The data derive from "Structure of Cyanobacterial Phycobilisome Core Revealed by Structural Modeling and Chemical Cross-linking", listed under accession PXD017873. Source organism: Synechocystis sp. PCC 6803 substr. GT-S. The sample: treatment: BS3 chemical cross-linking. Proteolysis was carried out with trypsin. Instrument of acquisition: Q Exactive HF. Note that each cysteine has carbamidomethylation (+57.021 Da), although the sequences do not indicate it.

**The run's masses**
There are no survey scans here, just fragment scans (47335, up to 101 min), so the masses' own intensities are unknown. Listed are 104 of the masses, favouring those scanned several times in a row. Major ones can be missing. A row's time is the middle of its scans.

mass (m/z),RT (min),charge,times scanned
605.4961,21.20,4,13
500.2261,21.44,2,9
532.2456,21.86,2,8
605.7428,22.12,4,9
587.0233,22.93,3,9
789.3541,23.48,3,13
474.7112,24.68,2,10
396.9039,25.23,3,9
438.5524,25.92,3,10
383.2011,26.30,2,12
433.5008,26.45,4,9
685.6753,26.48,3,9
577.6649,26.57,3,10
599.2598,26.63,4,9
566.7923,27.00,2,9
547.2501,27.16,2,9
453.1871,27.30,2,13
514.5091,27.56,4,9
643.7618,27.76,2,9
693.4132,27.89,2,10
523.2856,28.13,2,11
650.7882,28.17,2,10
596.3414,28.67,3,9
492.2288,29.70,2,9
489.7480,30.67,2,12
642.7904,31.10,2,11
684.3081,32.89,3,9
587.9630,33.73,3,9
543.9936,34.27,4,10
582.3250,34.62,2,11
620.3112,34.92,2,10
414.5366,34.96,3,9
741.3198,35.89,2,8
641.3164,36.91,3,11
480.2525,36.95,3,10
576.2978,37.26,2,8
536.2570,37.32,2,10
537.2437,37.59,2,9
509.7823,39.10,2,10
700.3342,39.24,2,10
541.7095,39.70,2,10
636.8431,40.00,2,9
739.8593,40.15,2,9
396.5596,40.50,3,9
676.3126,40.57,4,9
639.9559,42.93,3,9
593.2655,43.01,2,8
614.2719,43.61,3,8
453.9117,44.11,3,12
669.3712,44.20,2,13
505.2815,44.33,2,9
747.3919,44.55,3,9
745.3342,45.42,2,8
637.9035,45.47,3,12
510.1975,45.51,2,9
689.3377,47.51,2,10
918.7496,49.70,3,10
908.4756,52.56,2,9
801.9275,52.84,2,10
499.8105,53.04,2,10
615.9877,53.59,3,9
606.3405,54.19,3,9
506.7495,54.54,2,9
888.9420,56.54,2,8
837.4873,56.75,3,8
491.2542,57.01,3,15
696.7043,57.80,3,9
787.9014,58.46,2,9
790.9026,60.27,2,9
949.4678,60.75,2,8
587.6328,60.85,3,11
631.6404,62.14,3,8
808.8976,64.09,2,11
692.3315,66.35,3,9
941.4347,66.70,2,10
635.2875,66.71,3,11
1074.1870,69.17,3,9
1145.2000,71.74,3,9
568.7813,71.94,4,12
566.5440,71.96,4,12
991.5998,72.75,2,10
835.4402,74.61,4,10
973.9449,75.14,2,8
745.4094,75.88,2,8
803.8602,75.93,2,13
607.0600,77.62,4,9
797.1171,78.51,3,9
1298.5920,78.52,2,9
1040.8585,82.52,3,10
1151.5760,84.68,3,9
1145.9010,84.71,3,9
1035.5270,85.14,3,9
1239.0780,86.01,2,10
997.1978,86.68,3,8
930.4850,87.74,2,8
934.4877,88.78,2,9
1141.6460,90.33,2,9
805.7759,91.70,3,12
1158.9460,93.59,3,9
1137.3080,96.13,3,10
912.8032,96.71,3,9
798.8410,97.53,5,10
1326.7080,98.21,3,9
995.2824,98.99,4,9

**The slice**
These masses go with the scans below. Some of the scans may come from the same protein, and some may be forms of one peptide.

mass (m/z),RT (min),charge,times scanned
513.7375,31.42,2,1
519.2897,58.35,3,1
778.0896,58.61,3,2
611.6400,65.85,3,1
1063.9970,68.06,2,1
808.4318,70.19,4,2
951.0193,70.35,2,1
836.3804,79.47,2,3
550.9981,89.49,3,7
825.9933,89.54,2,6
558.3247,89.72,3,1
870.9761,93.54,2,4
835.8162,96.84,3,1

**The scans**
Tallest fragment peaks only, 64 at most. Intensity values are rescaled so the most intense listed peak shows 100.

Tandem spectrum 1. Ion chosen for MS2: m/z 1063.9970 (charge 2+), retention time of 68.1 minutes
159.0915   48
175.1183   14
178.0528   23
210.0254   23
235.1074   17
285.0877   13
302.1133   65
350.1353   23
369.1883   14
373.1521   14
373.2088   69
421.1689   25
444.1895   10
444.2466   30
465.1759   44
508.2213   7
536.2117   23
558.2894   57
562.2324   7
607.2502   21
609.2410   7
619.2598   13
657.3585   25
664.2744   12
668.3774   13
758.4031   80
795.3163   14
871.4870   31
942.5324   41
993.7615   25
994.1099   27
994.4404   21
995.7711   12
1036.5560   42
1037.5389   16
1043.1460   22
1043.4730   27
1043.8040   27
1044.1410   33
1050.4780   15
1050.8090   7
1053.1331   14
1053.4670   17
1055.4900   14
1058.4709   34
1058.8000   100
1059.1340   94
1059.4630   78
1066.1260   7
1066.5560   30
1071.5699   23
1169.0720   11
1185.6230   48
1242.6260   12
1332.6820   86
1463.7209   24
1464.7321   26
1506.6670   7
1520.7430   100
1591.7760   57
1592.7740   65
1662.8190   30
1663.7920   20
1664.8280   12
Assigned peaks: 373.2088 = y3 +PEK, 444.2466 = y4 +A, 558.2894 = y5 +N, 657.3585 = y6 +V, 758.4031 = y7 +T, 871.4870 = y8 +I, 942.5324 = y9 +A, 1071.5699 = y10 +E, 1185.6230 = y11 +N, 1332.6820 = y12 +F, 1463.7209 = y13 +M, 1520.7430 = y14 +G, 1591.7760 = y15 +A, 1662.8190 = y16 +A, 302.1133 = b2 +WD, 465.1759 = b3 +Y, 536.2117 = b4 +A, 607.2502 = b5 +A, 664.2744 = b6 +G, 795.3163 = b7 +M, 508.2213 = a4, 1055.4900 = prec-NH3²⁺, 235.1074 = int(YA), 350.1353 = int(DYA), 159.0915 = imm W, 1464.7321 = y13+i, 1592.7740 = y15+i
First choice: WDYAAGMFNEAITVNAPEK (prob. 99%)

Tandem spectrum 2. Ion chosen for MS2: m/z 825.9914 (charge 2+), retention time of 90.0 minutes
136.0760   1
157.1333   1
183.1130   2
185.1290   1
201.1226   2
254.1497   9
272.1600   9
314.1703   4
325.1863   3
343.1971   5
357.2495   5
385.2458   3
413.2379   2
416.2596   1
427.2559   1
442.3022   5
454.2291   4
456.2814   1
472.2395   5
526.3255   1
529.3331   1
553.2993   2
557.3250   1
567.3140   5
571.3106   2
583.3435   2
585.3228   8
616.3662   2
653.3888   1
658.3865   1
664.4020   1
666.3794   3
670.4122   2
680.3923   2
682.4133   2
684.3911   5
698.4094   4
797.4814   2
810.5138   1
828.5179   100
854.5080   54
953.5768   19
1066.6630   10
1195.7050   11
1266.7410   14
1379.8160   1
Assigned peaks: 416.2596 = y4, 658.3865 = y6 +LE, 854.5080 = y8 +PV, 953.5768 = y9 +V, 1066.6630 = y10 +L, 1195.7050 = y11 +E, 1266.7410 = y12 +A, 1379.8160 = y13 +I, 201.1226 = b2 +IS, 272.1600 = b3 +A, 385.2458 = b4 +I, 456.2814 = b5 +A, 585.3228 = b6 +E, 698.4094 = b7 +L, 797.4814 = b8 +V, 183.1130 = b2-H2O, 254.1497 = b3-H2O, 567.3140 = b6-H2O, 680.3923 = b7-H2O, 357.2495 = a4, 557.3250 = a6, 670.4122 = a7, 157.1333 = int(AI-CO), 185.1290 = int(AI), 314.1703 = int(IAE), 343.1971 = int(SAIA), 413.2379 = int(AELV), 427.2559 = int(IAEL)
First choice: ISAIAELVPVLEAVAR (prob. 99%)

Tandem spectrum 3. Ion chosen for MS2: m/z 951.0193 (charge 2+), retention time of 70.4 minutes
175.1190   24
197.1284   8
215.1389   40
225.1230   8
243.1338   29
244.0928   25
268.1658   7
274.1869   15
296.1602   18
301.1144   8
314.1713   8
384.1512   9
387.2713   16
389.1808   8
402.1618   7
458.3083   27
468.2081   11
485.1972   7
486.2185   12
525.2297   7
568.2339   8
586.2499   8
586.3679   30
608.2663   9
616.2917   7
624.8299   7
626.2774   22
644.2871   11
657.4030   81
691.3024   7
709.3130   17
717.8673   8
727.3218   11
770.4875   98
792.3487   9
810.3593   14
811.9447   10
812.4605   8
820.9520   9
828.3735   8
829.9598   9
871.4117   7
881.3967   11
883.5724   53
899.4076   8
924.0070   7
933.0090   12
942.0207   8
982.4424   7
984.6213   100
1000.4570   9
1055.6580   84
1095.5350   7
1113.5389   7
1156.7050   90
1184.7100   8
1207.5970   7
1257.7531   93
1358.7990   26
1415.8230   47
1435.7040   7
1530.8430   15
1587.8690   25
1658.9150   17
Assigned peaks: 175.1190 = y1 +R, 274.1869 = y2 +V, 387.2713 = y3 +L, 458.3083 = y4 +A, 586.3679 = y5 +Q, 657.4030 = y6 +A, 770.4875 = y7 +I, 883.5724 = y8 +I, 984.6213 = y9 +T, 1055.6580 = y10 +A, 1156.7050 = y11 +T, 1257.7531 = y12 +T, 1358.7990 = y13 +T, 1415.8230 = y14 +G, 1530.8430 = y15 +D, 1587.8690 = y16 +G, 1658.9150 = y17 +A, 829.9598 = y17²⁺, 243.1338 = b2 +EI, 314.1713 = b3 +A, 486.2185 = b5 +GD, 644.2871 = b7 +GT, 820.9520 = y17-H2O²⁺, 225.1230 = b2-H2O, 296.1602 = b3-H2O, 468.2081 = b5-H2O, 525.2297 = b6-H2O, 626.2774 = b7-H2O, 727.3218 = b8-H2O, 828.3735 = b9-H2O, 899.4076 = b10-H2O, 1000.4570 = b11-H2O, 1113.5389 = b12-H2O, 215.1389 = a2, 616.2917 = a7, 942.0207 = prec-H2O²⁺, 244.0928 = int(AGD), 301.1144 = int(AGDG)
First choice: EIAGDGTTTATIIAQALVR (prob. 99%)

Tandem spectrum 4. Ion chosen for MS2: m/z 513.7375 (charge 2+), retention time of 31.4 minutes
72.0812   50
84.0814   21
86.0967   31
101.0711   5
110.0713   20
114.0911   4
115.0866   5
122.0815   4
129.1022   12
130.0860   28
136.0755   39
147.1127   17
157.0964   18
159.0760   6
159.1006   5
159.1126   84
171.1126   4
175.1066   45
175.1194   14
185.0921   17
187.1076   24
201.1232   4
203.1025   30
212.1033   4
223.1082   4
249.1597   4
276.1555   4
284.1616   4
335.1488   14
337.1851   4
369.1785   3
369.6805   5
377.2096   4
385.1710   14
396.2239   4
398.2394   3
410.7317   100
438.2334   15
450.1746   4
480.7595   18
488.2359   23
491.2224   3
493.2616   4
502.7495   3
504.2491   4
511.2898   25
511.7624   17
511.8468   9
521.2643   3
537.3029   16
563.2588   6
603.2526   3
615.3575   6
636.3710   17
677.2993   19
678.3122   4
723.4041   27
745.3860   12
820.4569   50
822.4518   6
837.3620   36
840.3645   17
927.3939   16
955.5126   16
Assigned peaks: 175.1194 = y1 +R, 335.1488 = y2 +C, 450.1746 = y3 +D, 563.2588 = y4 +L, 677.2993 = y5 +N, 840.3645 = y6 +Y, 927.3939 = y7 +S, 187.1076 = b2 +VS, 159.1126 = a2, 72.0812 = imm V, 86.0967 = imm L/I, 136.0755 = imm Y
First choice: VSYNLDCR (prob. 99%)

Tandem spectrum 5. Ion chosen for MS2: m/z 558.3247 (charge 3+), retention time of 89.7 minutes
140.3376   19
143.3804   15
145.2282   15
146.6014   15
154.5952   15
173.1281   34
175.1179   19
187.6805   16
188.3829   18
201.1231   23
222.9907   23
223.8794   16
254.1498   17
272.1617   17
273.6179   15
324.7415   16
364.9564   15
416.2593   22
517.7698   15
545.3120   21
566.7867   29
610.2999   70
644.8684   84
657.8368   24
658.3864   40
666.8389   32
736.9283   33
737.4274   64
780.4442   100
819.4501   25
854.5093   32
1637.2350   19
Against scan 2, this peptide measures about 21.98 Da heavier. Shared peaks include that scan's b2, b3, y4, y6 and y8. Shifted by that mass: scan 2's b8 to 819.4501.
Assigned peaks: 175.1179 = y1 +R, 416.2593 = y4 +AVA, 545.3120 = y5 +E, 658.3864 = y6 +L, 854.5093 = y8 +PV, 644.8684 = y12²⁺, 736.9283 = y14²⁺ +AI, 780.4442 = y15²⁺ +S, 201.1231 = b2 +IS, 272.1617 = b3 +A, 819.4501 = b8, 254.1498 = b3-H2O, 173.1281 = a2
First choice: ISAIAELVPVLEAVAR and a sodium ion in place of a proton (+21.982 Da), position not fixed by the fragments (prob. 90%)

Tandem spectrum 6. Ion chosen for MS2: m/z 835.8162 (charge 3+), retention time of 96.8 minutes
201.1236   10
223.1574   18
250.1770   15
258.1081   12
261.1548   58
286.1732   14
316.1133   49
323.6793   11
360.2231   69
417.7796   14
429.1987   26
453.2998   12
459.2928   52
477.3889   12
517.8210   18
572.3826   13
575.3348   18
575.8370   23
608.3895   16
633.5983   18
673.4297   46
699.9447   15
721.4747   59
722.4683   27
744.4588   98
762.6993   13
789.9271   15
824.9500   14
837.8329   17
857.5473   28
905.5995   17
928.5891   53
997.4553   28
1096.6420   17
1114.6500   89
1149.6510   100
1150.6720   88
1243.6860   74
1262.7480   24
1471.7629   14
Assigned peaks: 261.1548 = y2 +NK, 360.2231 = y3 +V, 459.2928 = y4 +V, 572.3826 = y5 +L, 673.4297 = y6 +T, 744.4588 = y7 +A, 857.5473 = y8 +L, 928.5891 = y9 +A, 1114.6500 = y11 +GE, 1243.6860 = y12 +E, 608.3895 = b6, 721.4747 = b7 +I, 417.7796 = b8²⁺ +I, 905.5995 = b9 +A, 453.2998 = b9²⁺, 517.8210 = b10²⁺ +E, 1149.6510 = b11 +D, 575.3348 = b11²⁺, 1262.7480 = b12 +I, 824.9500 = b16²⁺, 1096.6420 = y11-H2O, 258.1081 = int(GEA), 316.1133 = int(AED), 429.1987 = int(IAED), 575.8370 = b11²⁺+i
First choice: AGRPLLIIAEDIEGEALATLVVNK (prob. 99%)

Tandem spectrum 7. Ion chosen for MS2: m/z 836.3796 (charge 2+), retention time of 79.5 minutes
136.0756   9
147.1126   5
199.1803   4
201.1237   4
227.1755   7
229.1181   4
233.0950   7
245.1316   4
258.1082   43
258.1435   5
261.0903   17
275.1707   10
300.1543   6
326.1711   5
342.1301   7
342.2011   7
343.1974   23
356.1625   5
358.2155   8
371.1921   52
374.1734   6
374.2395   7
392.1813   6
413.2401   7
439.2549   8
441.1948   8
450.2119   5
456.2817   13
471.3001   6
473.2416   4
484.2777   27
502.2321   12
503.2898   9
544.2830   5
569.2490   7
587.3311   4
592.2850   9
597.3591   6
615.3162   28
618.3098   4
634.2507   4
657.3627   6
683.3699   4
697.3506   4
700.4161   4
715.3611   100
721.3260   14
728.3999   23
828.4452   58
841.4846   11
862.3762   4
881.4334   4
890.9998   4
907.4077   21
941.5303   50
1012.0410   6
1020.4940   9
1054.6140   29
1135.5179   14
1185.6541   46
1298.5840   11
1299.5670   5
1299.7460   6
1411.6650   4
Assigned peaks: 450.2119 = y4, 592.2850 = y6 +AA, 721.3260 = y7 +E, 907.4077 = y8 +W, 1020.4940 = y9 +L, 1135.5179 = y10 +D, 1298.5840 = y11 +Y, 1411.6650 = y12 +I, 261.0903 = b2 +EM, 374.1734 = b3 +I, 502.2321 = y9-NH3²⁺, 356.1625 = b3-H2O, 634.2507 = b5-H2O, 233.0950 = a2, 136.0756 = imm Y
First choice: EMIYDLWEAASGMR (prob. 99%)
Probable second peptide in the scan: AADLIMILLPDEVQK/2 at m/z 834.97, with 147.1126 = y1, 258.1082 = b3, 275.1707 = y2, 371.1921 = b4, 374.2395 = y3, 484.2777 = b5, 615.3162 = b6, 618.3098 = y5, 715.3611 = y6, 728.3999 = b7, 828.4452 = y7, 841.4846 = b8, 941.5303 = y8, 1054.6140 = y9, 1185.6541 = y10

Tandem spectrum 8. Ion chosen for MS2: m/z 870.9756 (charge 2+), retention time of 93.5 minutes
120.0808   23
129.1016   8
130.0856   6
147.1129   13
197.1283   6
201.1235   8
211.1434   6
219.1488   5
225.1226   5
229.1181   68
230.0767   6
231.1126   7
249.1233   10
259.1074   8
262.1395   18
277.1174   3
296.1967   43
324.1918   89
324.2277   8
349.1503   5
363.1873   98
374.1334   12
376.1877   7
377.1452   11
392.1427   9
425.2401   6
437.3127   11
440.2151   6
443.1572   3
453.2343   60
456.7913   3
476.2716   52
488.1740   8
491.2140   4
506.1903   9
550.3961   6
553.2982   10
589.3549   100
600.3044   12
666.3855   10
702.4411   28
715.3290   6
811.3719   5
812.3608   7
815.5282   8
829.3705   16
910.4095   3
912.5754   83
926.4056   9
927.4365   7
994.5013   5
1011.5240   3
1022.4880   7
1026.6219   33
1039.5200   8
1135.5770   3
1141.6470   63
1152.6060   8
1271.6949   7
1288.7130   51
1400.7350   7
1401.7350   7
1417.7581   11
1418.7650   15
Assigned peaks: 147.1129 = y1 +K, 262.1395 = y2 +D, 363.1873 = y3 +T, 476.2716 = y4 +I, 589.3549 = y5 +L, 702.4411 = y6 +I, 815.5282 = y7 +L, 912.5754 = y8 +P, 456.7913 = y8²⁺, 1026.6219 = y9 +N, 1141.6470 = y10 +D, 1288.7130 = y11 +F, 1417.7581 = y12 +E, 225.1226 = b2 +[-17.0265]-QL, 324.1918 = b3 +V, 453.2343 = b4 +E, 600.3044 = b5 +F, 715.3290 = b6 +D, 829.3705 = b7 +N, 129.1016 = y1-H2O, 130.0856 = y1-NH3, 1271.6949 = y11-NH3, 1400.7350 = y12-NH3, 1022.4880 = b9-NH3, 1135.5770 = b10-NH3, 197.1283 = a2, 296.1967 = a3, 425.2401 = a4, 201.1235 = int(VE-CO), 211.1434 = int(PL), 229.1181 = int(VE), 230.0767 = int(DN), 249.1233 = int(EF-CO), 259.1074 = int(EF-H2O), 277.1174 = int(EF), 324.2277 = int(PLI), 374.1334 = int(EFD-H2O), 376.1877 = int(VEF), 377.1452 = int(FDN), 392.1427 = int(EFD), 437.3127 = int(PLIL), 440.2151 = int(DNPL), 491.2140 = int(VEFD), 506.1903 = int(EFDN), 550.3961 = int(PLILI), 120.0808 = imm F, 1401.7350 = y12-NH3+i, 1418.7650 = y12+i
First choice: [-17.0265]-QLVEFDNPLILITDK (prob. 99%)

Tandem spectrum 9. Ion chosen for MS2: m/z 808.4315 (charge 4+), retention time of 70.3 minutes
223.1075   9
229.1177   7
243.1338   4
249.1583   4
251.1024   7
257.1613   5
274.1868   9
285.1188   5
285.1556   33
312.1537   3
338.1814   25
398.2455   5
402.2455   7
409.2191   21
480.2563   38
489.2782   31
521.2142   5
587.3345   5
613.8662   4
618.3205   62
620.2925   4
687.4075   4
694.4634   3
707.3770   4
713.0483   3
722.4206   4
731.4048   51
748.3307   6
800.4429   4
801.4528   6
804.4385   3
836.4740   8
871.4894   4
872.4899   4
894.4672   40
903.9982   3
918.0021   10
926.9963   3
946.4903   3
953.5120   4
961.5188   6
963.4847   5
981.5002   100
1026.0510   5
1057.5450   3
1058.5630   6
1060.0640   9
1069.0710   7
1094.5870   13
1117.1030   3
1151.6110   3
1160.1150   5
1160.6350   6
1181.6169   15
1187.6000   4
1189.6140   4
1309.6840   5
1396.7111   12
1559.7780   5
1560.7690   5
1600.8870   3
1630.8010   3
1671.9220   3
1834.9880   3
Assigned peaks: no assignments
First choice: none found

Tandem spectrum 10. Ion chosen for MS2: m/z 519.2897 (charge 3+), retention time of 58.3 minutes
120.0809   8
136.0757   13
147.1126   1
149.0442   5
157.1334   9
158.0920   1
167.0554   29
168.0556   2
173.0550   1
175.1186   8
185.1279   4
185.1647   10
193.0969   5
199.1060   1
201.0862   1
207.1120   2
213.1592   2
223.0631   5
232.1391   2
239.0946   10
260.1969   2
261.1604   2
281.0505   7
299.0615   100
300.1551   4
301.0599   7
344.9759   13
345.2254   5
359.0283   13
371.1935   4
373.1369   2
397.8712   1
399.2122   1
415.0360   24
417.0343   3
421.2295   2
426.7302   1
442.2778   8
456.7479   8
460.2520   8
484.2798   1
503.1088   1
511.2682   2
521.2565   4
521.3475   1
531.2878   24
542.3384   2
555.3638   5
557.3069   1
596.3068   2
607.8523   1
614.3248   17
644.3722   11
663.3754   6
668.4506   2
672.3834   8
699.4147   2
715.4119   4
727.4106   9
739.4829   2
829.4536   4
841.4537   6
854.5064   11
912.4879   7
Assigned peaks: 175.1186 = y1 +R, 345.2254 = y3 +AV, 460.2520 = y4 +D, 531.2878 = y5 +A, 644.3722 = y6 +L, 715.4119 = y7 +A, 829.4536 = y8 +N, 557.3069 = b5, 614.3248 = b6 +G, 727.4106 = b7 +I, 841.4537 = b8 +N, 421.2295 = b8²⁺, 912.4879 = b9 +A, 456.7479 = b9²⁺, 158.0920 = y1-NH3, 699.4147 = a7, 300.1551 = int(LAD), 371.1935 = int(LEAG)
First choice: RSLEAGINALADAVR (prob. 99%)

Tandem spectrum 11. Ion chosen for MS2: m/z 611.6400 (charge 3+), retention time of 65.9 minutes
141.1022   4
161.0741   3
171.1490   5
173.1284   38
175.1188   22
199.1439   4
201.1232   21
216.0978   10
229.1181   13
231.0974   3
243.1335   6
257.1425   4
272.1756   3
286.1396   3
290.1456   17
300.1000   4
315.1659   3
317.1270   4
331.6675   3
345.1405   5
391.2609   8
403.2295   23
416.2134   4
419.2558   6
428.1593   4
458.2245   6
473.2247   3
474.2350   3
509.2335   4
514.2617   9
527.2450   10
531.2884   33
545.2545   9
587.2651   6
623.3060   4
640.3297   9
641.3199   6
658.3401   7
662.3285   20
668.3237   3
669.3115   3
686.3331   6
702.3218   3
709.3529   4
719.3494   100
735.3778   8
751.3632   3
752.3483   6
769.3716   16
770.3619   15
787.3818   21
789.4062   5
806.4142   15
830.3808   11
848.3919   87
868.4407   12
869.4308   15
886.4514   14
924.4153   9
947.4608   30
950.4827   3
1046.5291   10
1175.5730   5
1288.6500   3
Assigned peaks: 175.1188 = y1 +R, 290.1456 = y2 +D, 403.2295 = y3 +I, 531.2884 = y4 +Q, 662.3285 = y5 +M, 331.6675 = y5²⁺, 719.3494 = y6 +G, 848.3919 = y7 +E, 947.4608 = y8 +V, 474.2350 = y8²⁺, 1046.5291 = y9 +V, 1175.5730 = y10 +E, 1288.6500 = y11 +L, 709.3529 = y12²⁺ +E, 201.1232 = b2 +SL, 315.1659 = b3 +N, 416.2134 = b4 +T, 545.2545 = b5 +E, 658.3401 = b6 +L, 787.3818 = b7 +E, 886.4514 = b8 +V, 514.2617 = y4-NH3, 257.1425 = y4-H2O²⁺, 702.3218 = y6-NH3, 830.3808 = y7-H2O, 751.3632 = y13-NH3²⁺, 527.2450 = b5-H2O, 640.3297 = b6-H2O, 641.3199 = b6-NH3, 769.3716 = b7-H2O, 770.3619 = b7-NH3, 868.4407 = b8-H2O, 869.4308 = b8-NH3, 173.1284 = a2, 171.1490 = int(VV-CO), 199.1439 = int(VV), 216.0978 = int(NT), 229.1181 = int(EV), 231.0974 = int(TE), 243.1335 = int(EL), 286.1396 = int(VEG), 317.1270 = int(GMQ), 345.1405 = int(NTE), 458.2245 = int(LNTE), 473.2247 = int(TELE)
First choice: SLNTELEVVEGMQIDR (prob. 99%)

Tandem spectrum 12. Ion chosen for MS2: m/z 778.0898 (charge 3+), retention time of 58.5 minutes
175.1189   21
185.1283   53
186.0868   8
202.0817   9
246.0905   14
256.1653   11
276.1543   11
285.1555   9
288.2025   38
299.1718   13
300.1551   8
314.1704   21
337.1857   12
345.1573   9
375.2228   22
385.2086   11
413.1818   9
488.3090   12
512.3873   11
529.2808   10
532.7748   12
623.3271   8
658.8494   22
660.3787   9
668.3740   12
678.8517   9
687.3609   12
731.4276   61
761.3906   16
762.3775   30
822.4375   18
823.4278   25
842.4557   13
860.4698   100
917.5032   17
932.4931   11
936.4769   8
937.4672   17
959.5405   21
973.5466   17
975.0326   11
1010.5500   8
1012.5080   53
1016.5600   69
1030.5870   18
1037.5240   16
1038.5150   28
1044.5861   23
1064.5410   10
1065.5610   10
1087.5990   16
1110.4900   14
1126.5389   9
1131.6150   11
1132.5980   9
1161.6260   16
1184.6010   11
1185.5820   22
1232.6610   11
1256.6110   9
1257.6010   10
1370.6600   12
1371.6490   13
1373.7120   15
Assigned peaks: 276.1543 = y2 +EK, 375.2228 = y3 +V, 488.3090 = y4 +I, 731.4276 = y7 +GSV, 959.5405 = y9 +VE, 1016.5600 = y10 +G, 1087.5990 = y11 +A, 185.1283 = b2 +AL, 314.1704 = b3 +E, 385.2086 = b4 +A, 860.4698 = b8, 973.5466 = b9 +L, 1044.5861 = b10 +A, 1131.6150 = b11 +S, 623.3271 = b12²⁺ +N, 658.8494 = b13²⁺ +A, 1373.7120 = b14 +G, 687.3609 = b14²⁺, 1065.5610 = y21-H2O²⁺, 842.4557 = b8-H2O, 678.8517 = b14-NH3²⁺, 186.0868 = int(NA), 202.0817 = int(SN), 660.3787 = int(PLHQLA)
First choice: ALEAPLHQLASNAGVEGSVIVEK (prob. 99%)

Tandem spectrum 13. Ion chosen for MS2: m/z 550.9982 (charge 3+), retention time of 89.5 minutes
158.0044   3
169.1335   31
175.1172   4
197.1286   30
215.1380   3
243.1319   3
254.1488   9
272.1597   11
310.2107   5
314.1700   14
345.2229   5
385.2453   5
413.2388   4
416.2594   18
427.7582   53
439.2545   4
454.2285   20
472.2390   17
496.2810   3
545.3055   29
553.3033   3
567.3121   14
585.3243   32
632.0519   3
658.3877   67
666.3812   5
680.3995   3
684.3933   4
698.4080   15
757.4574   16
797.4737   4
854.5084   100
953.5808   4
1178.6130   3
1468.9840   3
Same neutral mass as scan 2, in a different charge state. Shared peaks include scan 2's b4, b6, b7, b8, y4, y6, y8 and y9.
Assigned peaks: 175.1172 = y1 +R, 345.2229 = y3 +VA, 416.2594 = y4 +A, 545.3055 = y5 +E, 658.3877 = y6 +L, 757.4574 = y7 +V, 854.5084 = y8 +P, 427.7582 = y8²⁺, 953.5808 = y9 +V, 272.1597 = b3 +ISA, 385.2453 = b4 +I, 585.3243 = b6 +AE, 698.4080 = b7 +L, 797.4737 = b8 +V, 254.1488 = b3-H2O, 567.3121 = b6-H2O, 680.3995 = b7-H2O, 169.1335 = int(VP-CO), 197.1286 = int(VP), 215.1380 = int(EL-CO), 243.1319 = int(EL), 310.2107 = int(LVP), 314.1700 = int(IAE), 413.2388 = int(AELV), 439.2545 = int(ELVP)
First choice: ISAIAELVPVLEAVAR (prob. 99%)

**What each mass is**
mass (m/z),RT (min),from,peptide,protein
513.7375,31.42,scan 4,VSYNLDCR,ndhM
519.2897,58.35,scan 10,RSLEAGINALADAVR,groEL2
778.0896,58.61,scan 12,ALEAPLHQLASNAGVEGSVIVEK,groEL2
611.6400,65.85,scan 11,SLNTELEVVEGMQIDR,groEL2
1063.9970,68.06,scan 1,WDYAAGMFNEAITVNAPEK,ndhH
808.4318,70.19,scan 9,unlabelled,-
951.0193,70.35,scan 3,EIAGDGTTTATIIAQALVR,groEL2
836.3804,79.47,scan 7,EMIYDLWEAASGMR,ndhH
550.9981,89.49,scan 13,ISAIAELVPVLEAVAR,groEL2
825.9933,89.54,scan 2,ISAIAELVPVLEAVAR,groEL2
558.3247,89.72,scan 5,ISAIAELVPVLEAVAR with a sodium ion in place of a proton (+21.982 Da); the site is not settled,groEL2
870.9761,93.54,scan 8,[-17.0265]-QLVEFDNPLILITDK,groEL2
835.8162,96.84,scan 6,AGRPLLIIAEDIEGEALATLVVNK,groEL2

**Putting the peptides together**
- Scans 1 and 7: 2 peptides of NAD(P)H-quinone oxidoreductase subunit H (ndhH, P27724). These scans cover residues 70-88 and 139-152 of its 394 residues.
- Scans 2, 3, 5, 6, 8, 10, 11, 12 and 13: 7 peptides of Chaperonin GroEL 2 (groEL2, P22034). These scans cover residues 13-27, 82-100, 180-195, 209-223, 225-264 and 448-470 of its 552 residues.